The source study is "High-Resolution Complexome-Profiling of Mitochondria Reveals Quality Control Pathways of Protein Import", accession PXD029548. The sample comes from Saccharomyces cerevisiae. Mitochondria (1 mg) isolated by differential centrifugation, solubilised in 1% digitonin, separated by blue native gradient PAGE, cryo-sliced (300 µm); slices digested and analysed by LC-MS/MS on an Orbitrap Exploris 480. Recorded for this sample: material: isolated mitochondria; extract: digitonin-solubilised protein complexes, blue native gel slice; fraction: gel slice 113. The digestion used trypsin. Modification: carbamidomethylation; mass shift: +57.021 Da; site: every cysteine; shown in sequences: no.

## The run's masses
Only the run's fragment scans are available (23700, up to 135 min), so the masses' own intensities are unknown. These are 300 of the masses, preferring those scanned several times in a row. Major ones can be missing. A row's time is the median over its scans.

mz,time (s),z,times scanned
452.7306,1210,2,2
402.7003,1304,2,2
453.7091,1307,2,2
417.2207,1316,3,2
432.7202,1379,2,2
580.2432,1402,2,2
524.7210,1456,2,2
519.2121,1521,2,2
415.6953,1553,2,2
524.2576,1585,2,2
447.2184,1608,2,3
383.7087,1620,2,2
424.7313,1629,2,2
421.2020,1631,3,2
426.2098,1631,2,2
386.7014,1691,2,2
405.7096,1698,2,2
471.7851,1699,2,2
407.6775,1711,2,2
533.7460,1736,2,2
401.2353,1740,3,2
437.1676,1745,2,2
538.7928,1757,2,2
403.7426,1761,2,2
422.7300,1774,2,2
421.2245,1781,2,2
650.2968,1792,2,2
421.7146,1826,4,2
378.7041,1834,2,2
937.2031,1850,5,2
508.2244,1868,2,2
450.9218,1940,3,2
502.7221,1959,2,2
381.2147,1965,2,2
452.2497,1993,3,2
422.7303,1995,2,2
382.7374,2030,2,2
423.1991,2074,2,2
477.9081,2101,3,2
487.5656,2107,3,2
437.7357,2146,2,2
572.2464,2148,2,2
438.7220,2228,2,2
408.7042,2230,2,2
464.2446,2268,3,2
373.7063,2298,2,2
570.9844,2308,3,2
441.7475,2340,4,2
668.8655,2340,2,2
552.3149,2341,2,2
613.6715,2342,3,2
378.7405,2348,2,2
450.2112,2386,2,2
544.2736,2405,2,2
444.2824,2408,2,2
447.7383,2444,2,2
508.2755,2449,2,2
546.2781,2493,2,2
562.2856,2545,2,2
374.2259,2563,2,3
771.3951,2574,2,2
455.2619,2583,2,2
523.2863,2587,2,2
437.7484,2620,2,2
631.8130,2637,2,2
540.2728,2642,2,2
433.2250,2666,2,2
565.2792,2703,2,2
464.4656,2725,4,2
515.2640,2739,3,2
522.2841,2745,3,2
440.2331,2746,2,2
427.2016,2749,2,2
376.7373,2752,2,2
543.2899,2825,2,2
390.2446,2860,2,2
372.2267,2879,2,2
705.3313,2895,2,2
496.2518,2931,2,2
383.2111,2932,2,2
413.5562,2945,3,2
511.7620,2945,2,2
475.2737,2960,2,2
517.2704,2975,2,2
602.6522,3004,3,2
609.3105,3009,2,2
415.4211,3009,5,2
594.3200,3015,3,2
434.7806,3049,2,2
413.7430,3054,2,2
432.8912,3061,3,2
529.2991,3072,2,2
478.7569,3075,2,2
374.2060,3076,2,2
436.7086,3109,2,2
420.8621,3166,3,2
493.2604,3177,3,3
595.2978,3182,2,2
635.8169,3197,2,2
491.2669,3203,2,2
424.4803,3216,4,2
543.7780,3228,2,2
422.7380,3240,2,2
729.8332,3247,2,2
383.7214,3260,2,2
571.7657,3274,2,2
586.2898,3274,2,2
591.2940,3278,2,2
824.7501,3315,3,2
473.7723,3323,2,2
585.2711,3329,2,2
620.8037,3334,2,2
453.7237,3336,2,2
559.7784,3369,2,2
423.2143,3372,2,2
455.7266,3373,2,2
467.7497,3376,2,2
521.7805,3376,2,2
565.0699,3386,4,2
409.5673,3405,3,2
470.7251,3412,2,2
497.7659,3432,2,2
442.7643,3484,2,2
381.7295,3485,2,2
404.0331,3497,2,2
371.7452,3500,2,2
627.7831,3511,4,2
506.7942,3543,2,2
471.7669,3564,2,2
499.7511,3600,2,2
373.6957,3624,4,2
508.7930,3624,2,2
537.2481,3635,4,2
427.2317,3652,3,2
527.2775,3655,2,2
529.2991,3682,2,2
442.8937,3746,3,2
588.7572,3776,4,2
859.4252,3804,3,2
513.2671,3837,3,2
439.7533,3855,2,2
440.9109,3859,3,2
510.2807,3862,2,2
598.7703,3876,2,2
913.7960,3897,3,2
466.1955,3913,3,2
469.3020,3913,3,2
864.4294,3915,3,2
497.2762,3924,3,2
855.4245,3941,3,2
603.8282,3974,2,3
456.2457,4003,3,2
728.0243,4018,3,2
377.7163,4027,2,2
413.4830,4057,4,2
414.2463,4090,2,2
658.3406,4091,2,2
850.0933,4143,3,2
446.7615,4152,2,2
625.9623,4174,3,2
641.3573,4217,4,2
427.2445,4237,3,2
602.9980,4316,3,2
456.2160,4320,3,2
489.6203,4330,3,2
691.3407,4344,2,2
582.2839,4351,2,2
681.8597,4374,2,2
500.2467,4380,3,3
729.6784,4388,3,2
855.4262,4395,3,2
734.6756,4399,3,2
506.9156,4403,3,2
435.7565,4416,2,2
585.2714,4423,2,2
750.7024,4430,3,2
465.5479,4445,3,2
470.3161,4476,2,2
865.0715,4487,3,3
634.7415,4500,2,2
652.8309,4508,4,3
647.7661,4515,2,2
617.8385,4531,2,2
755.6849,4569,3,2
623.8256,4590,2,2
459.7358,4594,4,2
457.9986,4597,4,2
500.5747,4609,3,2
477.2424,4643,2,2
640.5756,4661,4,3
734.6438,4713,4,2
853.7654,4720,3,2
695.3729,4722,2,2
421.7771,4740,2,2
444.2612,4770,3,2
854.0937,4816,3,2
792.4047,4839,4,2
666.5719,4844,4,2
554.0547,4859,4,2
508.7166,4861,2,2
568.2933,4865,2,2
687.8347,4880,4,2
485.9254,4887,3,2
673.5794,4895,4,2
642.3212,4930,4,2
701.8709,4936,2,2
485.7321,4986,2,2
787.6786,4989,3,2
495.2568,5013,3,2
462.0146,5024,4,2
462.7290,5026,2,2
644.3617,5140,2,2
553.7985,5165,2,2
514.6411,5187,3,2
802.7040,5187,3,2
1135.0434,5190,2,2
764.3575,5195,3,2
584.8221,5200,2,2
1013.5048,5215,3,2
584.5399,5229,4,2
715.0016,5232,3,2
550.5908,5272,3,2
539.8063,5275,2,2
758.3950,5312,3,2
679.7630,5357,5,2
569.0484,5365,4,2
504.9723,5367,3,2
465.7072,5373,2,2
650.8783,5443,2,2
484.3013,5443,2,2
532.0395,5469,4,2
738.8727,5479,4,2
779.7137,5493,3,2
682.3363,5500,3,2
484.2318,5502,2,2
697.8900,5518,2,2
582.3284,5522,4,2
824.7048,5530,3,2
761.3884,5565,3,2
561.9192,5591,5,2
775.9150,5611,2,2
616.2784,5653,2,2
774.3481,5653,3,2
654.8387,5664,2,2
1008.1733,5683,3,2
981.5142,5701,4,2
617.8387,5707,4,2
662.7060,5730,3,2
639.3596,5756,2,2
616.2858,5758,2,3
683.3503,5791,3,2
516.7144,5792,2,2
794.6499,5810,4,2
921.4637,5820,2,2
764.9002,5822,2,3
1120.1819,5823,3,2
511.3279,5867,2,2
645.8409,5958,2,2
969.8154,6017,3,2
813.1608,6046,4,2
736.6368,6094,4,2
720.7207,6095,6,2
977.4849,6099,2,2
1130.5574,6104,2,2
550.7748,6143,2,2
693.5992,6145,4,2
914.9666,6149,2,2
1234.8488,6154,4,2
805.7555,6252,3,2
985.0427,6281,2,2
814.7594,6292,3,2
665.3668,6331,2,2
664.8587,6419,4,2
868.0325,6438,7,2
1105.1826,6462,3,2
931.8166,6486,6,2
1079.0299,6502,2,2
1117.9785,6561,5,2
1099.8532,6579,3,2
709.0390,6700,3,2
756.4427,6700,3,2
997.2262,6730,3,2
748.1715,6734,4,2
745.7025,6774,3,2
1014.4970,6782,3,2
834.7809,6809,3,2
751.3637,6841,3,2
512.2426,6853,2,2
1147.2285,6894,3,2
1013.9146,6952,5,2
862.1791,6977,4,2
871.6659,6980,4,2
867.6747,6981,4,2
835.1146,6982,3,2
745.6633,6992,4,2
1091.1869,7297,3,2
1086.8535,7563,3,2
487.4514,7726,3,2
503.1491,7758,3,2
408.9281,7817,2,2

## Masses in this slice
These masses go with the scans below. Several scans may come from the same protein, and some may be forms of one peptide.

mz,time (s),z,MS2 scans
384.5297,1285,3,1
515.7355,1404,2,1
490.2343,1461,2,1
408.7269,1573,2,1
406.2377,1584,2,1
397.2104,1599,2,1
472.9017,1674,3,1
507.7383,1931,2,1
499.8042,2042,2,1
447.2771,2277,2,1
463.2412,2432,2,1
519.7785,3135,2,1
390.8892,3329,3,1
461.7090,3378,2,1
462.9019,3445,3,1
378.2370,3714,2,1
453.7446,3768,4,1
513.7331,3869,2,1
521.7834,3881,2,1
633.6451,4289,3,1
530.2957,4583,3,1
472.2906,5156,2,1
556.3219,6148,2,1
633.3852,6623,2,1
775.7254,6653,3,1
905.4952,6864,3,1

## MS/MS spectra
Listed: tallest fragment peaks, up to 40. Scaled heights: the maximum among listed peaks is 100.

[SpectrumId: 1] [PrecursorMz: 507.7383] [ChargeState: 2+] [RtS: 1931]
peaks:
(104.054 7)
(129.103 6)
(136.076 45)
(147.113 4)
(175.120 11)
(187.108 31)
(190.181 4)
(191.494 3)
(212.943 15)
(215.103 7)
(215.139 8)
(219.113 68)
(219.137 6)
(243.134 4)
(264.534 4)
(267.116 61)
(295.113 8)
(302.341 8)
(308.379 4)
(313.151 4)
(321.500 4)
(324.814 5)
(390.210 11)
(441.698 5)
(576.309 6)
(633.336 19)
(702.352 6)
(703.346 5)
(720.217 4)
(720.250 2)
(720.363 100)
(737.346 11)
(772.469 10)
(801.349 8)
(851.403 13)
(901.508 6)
Identified fragments:
175.120 y1
390.210 y3
576.309 y5
633.336 y6
720.363 y7
851.403 y8
295.113 b2
702.352 y7-H2O
703.346 y7-NH3
267.116 a2
187.108 int. SV
104.054 immonium M
136.076 immonium Y
Sequence: YMSGSVTNR, very high
Protein: Uncharacterized protein YKL187C (YKL187C, P34231)

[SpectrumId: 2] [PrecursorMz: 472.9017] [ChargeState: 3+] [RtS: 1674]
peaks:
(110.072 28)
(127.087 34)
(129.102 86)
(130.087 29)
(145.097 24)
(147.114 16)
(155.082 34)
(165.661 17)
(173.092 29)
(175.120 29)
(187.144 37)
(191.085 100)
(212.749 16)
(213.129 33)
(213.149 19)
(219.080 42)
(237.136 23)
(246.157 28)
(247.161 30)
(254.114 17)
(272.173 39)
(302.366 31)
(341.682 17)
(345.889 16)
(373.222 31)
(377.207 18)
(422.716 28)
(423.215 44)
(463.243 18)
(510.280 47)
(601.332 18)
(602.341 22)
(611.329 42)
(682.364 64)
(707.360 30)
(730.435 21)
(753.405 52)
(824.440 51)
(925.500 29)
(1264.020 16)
Identified fragments: nothing assigned
Sequence: unidentified

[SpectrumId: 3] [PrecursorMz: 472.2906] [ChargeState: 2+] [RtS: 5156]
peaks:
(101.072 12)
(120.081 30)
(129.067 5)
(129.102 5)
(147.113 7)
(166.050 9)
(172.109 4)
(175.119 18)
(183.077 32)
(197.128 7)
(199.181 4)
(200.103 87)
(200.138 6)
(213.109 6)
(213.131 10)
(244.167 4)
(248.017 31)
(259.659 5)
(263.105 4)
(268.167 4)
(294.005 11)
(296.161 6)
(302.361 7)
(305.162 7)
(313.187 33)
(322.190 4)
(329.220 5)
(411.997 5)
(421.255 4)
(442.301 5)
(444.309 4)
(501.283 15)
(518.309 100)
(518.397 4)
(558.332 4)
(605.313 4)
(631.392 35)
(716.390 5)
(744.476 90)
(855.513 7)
Identified fragments:
175.119 y1
322.190 y2
421.255 y3
518.309 y4
259.659 y4^2
631.392 y5
744.476 y6
200.103 b2
313.187 b3
305.162 y2-NH3
501.283 y4-NH3
855.513 y7-NH3
183.077 b2-NH3
296.161 b3-NH3
172.109 a2
197.128 int. PV
101.072 immonium Q
120.081 immonium F
Sequence: AQLLPVFR, very high
Protein: Uncharacterized protein YKL187C (YKL187C, P34231)

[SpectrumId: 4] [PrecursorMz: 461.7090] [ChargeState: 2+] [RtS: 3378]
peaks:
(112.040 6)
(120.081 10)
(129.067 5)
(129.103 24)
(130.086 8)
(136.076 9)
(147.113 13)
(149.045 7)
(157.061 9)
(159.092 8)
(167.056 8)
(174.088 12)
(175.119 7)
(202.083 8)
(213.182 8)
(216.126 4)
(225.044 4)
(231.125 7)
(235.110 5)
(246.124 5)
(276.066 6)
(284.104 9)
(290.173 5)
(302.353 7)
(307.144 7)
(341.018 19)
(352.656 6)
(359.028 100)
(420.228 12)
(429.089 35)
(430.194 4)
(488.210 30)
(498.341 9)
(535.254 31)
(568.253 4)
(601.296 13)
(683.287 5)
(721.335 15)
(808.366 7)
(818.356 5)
Identified fragments:
147.113 y1
420.228 y3
535.254 y4
721.335 y5
808.366 y6
202.083 b2
129.103 y1-H2O
130.086 y1-NH3
352.656 y5-NH3^2
174.088 a2
159.092 immonium W
Sequence: NSWDCLK, very high
Protein: Mitochondrial pyrimidine nucleotide transporter RIM2 (RIM2, P38127)

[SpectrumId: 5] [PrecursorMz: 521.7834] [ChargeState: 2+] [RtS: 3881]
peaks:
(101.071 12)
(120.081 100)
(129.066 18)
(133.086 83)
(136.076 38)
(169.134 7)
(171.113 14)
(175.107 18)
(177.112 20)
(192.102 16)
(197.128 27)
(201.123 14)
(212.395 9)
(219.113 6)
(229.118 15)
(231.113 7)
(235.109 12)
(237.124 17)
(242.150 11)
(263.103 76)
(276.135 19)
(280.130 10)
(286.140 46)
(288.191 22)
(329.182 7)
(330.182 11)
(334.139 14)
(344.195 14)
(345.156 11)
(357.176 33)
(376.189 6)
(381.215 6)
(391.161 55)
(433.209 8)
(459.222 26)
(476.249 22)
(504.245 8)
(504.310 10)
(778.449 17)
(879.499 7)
Identified fragments:
381.215 y3
778.449 y7
879.499 y8
237.124 a2
101.071 immonium Q
120.081 immonium F
136.076 immonium Y
Sequence: YTGLVQSFK, high
Protein: Mitochondrial pyrimidine nucleotide transporter RIM2 (RIM2, P38127)

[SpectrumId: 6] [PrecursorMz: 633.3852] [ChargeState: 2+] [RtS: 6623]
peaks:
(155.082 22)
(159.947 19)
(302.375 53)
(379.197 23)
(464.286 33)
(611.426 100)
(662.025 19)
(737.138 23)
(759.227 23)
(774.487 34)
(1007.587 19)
Identified fragments:
611.426 y5
774.487 y6
379.197 b4
155.082 int. GP
Sequence: [-17.0265]-QLGPLYPILLR, high
Protein: Cytochrome c mitochondrial import factor CYC2 (CYC2, P38909)

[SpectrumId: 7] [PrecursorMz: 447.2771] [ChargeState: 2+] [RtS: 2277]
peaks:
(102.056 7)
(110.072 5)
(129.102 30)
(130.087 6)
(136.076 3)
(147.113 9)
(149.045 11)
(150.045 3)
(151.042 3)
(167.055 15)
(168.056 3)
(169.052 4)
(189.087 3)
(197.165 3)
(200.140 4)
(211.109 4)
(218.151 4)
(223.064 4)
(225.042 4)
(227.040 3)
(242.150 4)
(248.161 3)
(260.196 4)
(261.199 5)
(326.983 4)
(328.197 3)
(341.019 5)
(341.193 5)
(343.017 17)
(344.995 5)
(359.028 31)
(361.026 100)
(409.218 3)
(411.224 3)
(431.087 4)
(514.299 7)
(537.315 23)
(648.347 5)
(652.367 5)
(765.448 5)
Identified fragments:
147.113 y1
248.161 y2
411.224 y3
652.367 y5
765.448 y6
129.102 y1-H2O
130.087 y1-NH3
136.076 immonium Y
Sequence: KIQLYTK, high
Protein: Mitochondrial phosphate carrier protein 2 (PIC2, P40035)

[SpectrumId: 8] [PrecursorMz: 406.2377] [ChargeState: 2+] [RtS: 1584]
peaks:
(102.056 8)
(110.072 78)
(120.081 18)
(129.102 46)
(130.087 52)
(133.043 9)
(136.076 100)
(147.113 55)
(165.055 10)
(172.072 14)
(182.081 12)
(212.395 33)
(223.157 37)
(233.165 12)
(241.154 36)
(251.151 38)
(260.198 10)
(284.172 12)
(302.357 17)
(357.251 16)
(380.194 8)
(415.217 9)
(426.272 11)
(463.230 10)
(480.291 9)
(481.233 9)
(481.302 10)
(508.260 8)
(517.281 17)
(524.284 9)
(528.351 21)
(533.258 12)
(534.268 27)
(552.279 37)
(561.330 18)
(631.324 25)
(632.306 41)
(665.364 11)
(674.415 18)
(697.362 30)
Identified fragments:
147.113 y1
260.198 y2
561.330 y5
674.415 y6
251.151 b2
380.194 b3
552.279 b5
665.364 b6
129.102 y1-H2O
130.087 y1-NH3
463.230 b4-H2O
534.268 b5-H2O
223.157 a2
524.284 a5
415.217 int. IETA
102.056 immonium E
110.072 immonium H
Sequence: HIETAIK, very high
Protein: Cargo-transport protein YPP1 (YPP1, P46951)

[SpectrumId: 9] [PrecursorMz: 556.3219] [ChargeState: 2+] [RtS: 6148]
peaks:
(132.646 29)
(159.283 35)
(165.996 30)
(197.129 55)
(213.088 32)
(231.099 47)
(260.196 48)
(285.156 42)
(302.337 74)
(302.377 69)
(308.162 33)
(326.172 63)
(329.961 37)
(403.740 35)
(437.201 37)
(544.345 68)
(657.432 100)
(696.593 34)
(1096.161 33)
Identified fragments:
260.196 y2
544.345 y5
657.432 y6
326.172 b3
308.162 b3-H2O
437.201 b4-H2O
197.129 a2
213.088 int. TE-H2O
231.099 int. TE
285.156 int. ING
Sequence: [-17.0265]-QLTEINGLLK, high
Protein: Uncharacterized protein YKL187C (YKL187C, P34231)

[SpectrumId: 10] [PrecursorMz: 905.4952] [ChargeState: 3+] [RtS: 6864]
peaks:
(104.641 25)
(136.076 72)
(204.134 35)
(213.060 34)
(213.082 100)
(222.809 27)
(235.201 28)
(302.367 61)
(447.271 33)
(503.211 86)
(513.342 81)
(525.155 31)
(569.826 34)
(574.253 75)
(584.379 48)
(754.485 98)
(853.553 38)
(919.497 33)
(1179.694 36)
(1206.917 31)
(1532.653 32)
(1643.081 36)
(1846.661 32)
Identified fragments:
204.134 y2
513.342 y5
584.379 y6
754.485 y8
853.553 y9
503.211 b4
574.253 b5
136.076 immonium Y
Sequence: [-17.0265]-QYDLAIELENKLDGIYVGIAPLVGK, high
Protein: Mitochondrial import receptor subunit TOM70 (TOM70, P07213)

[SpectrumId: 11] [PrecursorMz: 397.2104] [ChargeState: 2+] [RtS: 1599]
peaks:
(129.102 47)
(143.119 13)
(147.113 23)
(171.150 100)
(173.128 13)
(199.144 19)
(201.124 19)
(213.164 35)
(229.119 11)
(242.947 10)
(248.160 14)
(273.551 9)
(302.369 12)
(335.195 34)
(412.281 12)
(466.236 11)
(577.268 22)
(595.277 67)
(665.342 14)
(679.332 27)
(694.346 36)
Identified fragments:
147.113 y1
248.160 y2
335.195 y3
466.236 y4
595.277 y5
694.346 y6
199.144 b2
129.102 y1-H2O
577.268 y5-H2O
171.150 a2
201.124 int. VE-CO
229.119 int. VE
Sequence: VVEMSTK, very high
Protein: Mitochondrial import receptor subunit TOM70 (TOM70, P07213)

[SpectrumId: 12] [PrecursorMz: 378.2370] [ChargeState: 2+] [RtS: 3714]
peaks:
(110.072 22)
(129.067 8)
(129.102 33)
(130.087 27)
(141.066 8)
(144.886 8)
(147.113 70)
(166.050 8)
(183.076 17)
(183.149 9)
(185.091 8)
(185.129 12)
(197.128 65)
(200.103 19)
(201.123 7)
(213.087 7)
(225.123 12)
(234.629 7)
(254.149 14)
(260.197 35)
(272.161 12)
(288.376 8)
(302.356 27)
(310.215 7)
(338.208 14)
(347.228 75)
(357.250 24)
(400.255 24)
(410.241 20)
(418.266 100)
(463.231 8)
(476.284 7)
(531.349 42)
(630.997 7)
Identified fragments:
147.113 y1
260.197 y2
418.266 y4
531.349 y5
225.123 b2
338.208 b3
129.102 y1-H2O
130.087 y1-NH3
400.255 y4-H2O
201.123 y4-NH3^2
197.128 a2
310.215 a3
254.149 int. LTG-H2O
272.161 int. LTG
Sequence: [-17.0265]-QLLTGLK, high
Protein: DNA damage response protein kinase DUN1 (DUN1, P39009)

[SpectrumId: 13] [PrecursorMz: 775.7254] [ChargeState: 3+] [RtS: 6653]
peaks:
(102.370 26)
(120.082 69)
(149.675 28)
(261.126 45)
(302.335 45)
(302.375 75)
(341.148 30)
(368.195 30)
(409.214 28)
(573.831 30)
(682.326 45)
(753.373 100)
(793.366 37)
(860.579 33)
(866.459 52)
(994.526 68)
Identified fragments:
409.214 y3
682.326 y5
753.373 y6
866.459 y7
994.526 y8
793.366 b7-H2O
261.126 int. PY
341.148 int. PEN
120.082 immonium F
Sequence: ELDPENIFPYIQLACLAYR, high
Protein: Mitochondrial import receptor subunit TOM70 (TOM70, P07213)

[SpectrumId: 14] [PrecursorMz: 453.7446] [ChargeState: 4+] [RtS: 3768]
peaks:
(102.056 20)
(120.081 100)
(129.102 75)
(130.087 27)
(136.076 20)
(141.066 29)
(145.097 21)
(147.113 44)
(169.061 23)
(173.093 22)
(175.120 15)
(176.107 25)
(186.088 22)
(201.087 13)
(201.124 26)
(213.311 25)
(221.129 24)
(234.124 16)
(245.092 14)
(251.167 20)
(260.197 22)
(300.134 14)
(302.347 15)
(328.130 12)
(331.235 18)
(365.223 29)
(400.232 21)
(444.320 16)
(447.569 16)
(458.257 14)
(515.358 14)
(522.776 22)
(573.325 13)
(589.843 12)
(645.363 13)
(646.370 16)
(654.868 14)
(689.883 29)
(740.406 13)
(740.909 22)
Identified fragments:
147.113 y1
260.197 y2
331.235 y3
444.320 y4
515.358 y5
589.843 y10^2
689.883 y12^2
740.406 y13^2
186.088 b2
129.102 y1-H2O
130.087 y1-NH3
645.363 y11-H2O^2
169.061 b2-NH3
145.097 int. TA-CO
173.093 int. TA
201.087 int. AE
102.056 immonium E
120.081 immonium F
136.076 immonium Y
740.909 y13^2 isotope
Sequence: ANFTAEEKDKYALALK, very high
Protein: Mitochondrial import receptor subunit TOM70 (TOM70, P07213)

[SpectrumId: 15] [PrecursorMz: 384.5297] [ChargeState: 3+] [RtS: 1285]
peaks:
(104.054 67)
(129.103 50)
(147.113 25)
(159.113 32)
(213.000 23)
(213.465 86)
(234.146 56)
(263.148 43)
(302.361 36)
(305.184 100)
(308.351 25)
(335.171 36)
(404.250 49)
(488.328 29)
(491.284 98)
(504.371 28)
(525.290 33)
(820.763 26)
Identified fragments:
147.113 y1
234.146 y2
305.184 y3
404.250 y4
491.284 y5
129.103 y1-H2O
104.054 immonium M
Sequence: KANESMSVASK, very high
Protein: Mitochondrial phosphate carrier protein 2 (PIC2, P40035)

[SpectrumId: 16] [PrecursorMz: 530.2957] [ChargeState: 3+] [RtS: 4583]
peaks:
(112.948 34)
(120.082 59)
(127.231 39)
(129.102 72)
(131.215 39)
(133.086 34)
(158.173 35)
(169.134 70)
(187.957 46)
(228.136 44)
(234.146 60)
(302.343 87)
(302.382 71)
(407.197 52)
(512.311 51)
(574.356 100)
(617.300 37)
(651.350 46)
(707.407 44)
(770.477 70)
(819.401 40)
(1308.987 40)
Identified fragments:
234.146 y2
574.356 y6
770.477 y8
407.197 b3
819.401 b7
129.102 y1-H2O
617.300 b5-NH3
228.136 int. GGL
Sequence: KYDLNQGPVGGLLSK, high
Protein: Cytochrome c mitochondrial import factor CYC2 (CYC2, P38909)

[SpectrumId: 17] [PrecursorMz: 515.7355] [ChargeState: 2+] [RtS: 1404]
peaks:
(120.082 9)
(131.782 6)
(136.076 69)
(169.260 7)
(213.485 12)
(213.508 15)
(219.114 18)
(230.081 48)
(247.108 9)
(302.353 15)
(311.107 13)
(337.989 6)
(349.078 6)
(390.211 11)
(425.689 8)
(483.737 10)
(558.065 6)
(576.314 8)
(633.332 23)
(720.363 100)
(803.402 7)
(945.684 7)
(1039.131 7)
Against scan 1, the neutral mass is about 15.99 Da heavier. Shared peaks include scan 1's y3, y5, y6 and y7. Shifted by that mass: that scan's b2 to 311.107.
Identified fragments:
390.211 y3
576.314 y5
633.332 y6
720.363 y7
311.107 b2
803.402 y8-CH4SO
425.689 y8-NH3^2
247.108 b2-CH4SO
483.737 precursor-CH4SO^2
136.076 immonium Y
Sequence: YM[+15.9949]SGSVTNR, very high
Protein: Uncharacterized protein YKL187C (YKL187C, P34231)

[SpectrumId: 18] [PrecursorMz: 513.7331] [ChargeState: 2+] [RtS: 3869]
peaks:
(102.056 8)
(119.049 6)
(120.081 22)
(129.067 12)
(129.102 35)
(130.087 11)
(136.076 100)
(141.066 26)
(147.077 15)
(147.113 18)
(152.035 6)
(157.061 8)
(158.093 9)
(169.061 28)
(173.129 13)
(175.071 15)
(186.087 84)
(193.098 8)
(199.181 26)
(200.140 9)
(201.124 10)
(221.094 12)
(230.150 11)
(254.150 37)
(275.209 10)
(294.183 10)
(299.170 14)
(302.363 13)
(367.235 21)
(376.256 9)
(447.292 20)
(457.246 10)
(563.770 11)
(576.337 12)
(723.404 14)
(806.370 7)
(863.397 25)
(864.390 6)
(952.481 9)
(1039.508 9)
Identified fragments:
147.113 y1
294.183 y2
457.246 y3
806.370 y6
863.397 y7
221.094 b2
129.102 y1-H2O
130.087 y1-NH3
193.098 a2
102.056 immonium E
120.081 immonium F
136.076 immonium Y
Sequence: YGGYEYFK, very high
Protein: Mitochondrial phosphate carrier protein 2 (PIC2, P40035)

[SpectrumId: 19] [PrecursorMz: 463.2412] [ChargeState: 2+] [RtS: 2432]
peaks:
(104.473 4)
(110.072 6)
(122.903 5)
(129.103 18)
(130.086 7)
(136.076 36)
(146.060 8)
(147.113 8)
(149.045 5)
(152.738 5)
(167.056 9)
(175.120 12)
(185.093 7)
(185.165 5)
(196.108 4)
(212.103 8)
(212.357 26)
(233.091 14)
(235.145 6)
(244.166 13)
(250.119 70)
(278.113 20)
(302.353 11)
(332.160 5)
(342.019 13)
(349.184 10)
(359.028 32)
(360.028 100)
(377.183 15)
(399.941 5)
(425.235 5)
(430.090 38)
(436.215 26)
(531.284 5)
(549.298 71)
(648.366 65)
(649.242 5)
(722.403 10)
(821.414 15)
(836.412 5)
Identified fragments:
175.120 y1
349.184 y3
436.215 y4
549.298 y5
648.366 y6
278.113 b2
377.183 b3
332.160 y3-NH3
531.284 y5-H2O
250.119 a2
136.076 immonium Y
Sequence: NYVLSSSR, very high
Protein: Cytochrome c mitochondrial import factor CYC2 (CYC2, P38909)

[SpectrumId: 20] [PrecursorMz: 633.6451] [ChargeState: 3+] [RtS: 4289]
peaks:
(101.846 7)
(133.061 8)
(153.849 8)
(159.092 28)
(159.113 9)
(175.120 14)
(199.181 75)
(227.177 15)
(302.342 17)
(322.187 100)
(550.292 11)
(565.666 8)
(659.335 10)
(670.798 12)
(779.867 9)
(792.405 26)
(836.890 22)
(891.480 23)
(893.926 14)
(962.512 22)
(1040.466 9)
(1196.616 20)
Identified fragments:
175.120 y1
322.187 y2
550.292 y4
792.405 y6
891.480 y7
962.512 y8
1196.616 y10
836.890 y14^2
227.177 b2
199.181 a2
Sequence: ILDCNSPHAVQNLDFR, very high
Protein: Uncharacterized protein YKL187C (YKL187C, P34231)

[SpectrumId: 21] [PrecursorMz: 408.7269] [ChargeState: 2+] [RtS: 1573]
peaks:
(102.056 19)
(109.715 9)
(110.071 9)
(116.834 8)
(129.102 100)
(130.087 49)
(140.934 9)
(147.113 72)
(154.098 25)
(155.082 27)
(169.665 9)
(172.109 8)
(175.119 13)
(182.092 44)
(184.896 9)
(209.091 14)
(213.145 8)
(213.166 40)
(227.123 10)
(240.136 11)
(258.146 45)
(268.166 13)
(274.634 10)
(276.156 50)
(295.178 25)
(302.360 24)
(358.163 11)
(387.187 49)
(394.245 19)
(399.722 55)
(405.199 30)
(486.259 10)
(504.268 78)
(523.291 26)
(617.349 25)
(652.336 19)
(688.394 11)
Identified fragments: nothing assigned
Sequence: unidentified

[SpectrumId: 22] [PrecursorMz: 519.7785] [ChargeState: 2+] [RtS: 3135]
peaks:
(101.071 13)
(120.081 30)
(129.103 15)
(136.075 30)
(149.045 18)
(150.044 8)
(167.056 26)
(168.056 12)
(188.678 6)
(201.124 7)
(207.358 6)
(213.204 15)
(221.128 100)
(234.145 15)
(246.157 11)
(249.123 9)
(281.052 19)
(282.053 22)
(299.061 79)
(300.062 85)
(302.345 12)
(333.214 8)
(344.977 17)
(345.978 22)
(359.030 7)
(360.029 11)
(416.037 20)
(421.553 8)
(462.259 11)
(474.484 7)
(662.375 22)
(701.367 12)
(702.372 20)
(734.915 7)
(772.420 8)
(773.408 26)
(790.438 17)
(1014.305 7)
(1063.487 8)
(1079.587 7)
Identified fragments:
234.145 y2
333.214 y3
462.259 y4
662.375 y6
790.438 y7
249.123 b2
129.103 y1-H2O
772.420 y7-H2O
773.408 y7-NH3
221.128 a2
101.071 immonium Q
120.081 immonium F
Sequence: TFQSIEVSK, very high
Protein: Cargo-transport protein YPP1 (YPP1, P46951)

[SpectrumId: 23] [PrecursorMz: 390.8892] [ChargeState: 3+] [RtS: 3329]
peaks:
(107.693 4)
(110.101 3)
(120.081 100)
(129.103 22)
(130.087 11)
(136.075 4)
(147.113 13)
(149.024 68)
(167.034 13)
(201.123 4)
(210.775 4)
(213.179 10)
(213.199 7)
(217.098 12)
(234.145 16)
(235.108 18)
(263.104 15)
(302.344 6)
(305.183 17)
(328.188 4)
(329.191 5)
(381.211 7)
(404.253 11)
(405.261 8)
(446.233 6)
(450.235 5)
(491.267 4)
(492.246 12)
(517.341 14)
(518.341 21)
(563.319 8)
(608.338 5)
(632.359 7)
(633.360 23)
Identified fragments:
147.113 y1
381.211 y3
608.338 y5
450.235 b4
563.319 b5
129.103 y1-H2O
130.087 y1-NH3
491.267 y4-H2O
492.246 y4-NH3
120.081 immonium F
136.075 immonium Y
Sequence: KYTGLVQSFK, high
Protein: Mitochondrial pyrimidine nucleotide transporter RIM2 (RIM2, P38127)

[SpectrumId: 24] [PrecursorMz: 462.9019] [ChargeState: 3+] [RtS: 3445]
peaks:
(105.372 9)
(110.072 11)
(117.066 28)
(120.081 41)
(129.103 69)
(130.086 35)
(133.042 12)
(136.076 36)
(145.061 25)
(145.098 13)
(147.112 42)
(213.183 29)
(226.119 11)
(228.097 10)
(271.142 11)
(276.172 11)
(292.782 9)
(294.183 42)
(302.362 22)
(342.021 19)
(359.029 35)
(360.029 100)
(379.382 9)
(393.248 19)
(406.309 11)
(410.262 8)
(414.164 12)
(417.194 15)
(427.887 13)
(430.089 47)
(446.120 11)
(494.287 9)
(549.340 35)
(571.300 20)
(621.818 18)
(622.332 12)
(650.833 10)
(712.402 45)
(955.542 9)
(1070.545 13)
Identified fragments:
147.112 y1
294.183 y2
393.248 y3
549.340 y5
712.402 y6
955.542 y8
1070.545 y9
571.300 y10^2
621.818 y11^2
145.061 b2
129.103 y1-H2O
130.086 y1-NH3
276.172 y2-H2O
228.097 b3-H2O
414.164 b5-H2O
117.066 a2
120.081 immonium F
136.076 immonium Y
Sequence: SGTADDKYGVVFK, very high
Protein: Uncharacterized protein YKL187C (YKL187C, P34231)

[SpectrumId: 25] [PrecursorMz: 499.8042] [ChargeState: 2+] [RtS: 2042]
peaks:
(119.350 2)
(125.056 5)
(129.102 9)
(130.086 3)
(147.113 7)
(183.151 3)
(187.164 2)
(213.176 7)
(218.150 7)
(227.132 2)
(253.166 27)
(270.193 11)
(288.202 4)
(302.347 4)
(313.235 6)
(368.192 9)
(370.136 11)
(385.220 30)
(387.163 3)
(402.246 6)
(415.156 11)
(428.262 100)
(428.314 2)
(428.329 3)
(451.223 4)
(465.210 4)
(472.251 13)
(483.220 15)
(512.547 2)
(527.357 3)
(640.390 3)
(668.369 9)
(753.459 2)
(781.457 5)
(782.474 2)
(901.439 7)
Identified fragments:
147.113 y1
218.150 y2
527.357 y5
270.193 b2
472.251 b4
668.369 b6
781.457 b7
129.102 y1-H2O
130.086 y1-NH3
253.166 b2-NH3
753.459 a7
Sequence: IRSDPVLAK, very high
Protein: Mitochondrial import receptor subunit TOM70 (TOM70, P07213)

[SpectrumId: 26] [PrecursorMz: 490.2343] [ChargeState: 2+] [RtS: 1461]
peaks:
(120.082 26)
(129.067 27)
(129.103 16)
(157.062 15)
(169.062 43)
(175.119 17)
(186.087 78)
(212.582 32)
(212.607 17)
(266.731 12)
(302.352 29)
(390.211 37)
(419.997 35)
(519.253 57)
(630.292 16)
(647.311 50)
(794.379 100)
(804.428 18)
Identified fragments:
175.119 y1
390.211 y3
519.253 y4
647.311 y5
794.379 y6
186.087 b2
169.062 b2-NH3
120.082 immonium F
Sequence: GQFQESQR, very high
Protein: Cargo-transport protein YPP1 (YPP1, P46951)

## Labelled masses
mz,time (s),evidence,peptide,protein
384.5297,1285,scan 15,KANESMSVASK,PIC2
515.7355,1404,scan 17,YM[+15.9949]SGSVTNR,YKL187C
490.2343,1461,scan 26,GQFQESQR,YPP1
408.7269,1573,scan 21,unknown,-
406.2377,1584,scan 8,HIETAIK,YPP1
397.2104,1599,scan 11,VVEMSTK,TOM70
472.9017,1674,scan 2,unknown,-
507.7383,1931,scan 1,YMSGSVTNR,YKL187C
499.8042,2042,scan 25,IRSDPVLAK,TOM70
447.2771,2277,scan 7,KIQLYTK,PIC2
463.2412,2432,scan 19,NYVLSSSR,CYC2
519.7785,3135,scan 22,TFQSIEVSK,YPP1
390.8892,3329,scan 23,KYTGLVQSFK,RIM2
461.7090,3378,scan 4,NSWDCLK,RIM2
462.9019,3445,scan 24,SGTADDKYGVVFK,YKL187C
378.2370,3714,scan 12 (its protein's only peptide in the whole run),[-17.0265]-QLLTGLK,DUN1 (rests on one peptide)
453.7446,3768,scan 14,ANFTAEEKDKYALALK,TOM70
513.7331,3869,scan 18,YGGYEYFK,PIC2
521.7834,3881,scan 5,YTGLVQSFK,RIM2
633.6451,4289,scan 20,ILDCNSPHAVQNLDFR,YKL187C
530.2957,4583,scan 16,KYDLNQGPVGGLLSK,CYC2
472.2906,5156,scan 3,AQLLPVFR,YKL187C
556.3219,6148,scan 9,[-17.0265]-QLTEINGLLK,YKL187C
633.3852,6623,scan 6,[-17.0265]-QLGPLYPILLR,CYC2
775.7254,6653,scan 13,ELDPENIFPYIQLACLAYR,TOM70
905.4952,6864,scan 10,[-17.0265]-QYDLAIELENKLDGIYVGIAPLVGK,TOM70

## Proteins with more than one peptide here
- Scans 1, 3, 9, 17, 20 and 24: 5 peptides of Uncharacterized protein YKL187C (YKL187C, P34231). These scans cover residues 141-150, 214-221, 484-499, 608-620 and 656-664 of its 750 residues.
- Scans 4, 5 and 23: 3 peptides of Mitochondrial pyrimidine nucleotide transporter RIM2 (RIM2, P38127). These scans cover residues 218-224 and 327-336 of its 377 residues.
- Scans 6, 16 and 19: 3 peptides of Cytochrome c mitochondrial import factor CYC2 (CYC2, P38909). These scans cover residues 5-12, 259-269 and 340-354 of its 366 residues.
- Scans 7, 15 and 18: 3 peptides of Mitochondrial phosphate carrier protein 2 (PIC2, P40035). These scans cover residues 9-15, 91-98 and 244-254 of its 300 residues.
- Scans 8, 22 and 26: 3 peptides of Cargo-transport protein YPP1 (YPP1, P46951). These scans cover residues 112-119, 302-310 and 506-512 of its 817 residues.
- Scans 10, 11, 13, 14 and 25: 5 peptides of Mitochondrial import receptor subunit TOM70 (TOM70, P07213). These scans cover residues 88-103, 151-157, 425-443, 487-511 and 594-602 of its 617 residues.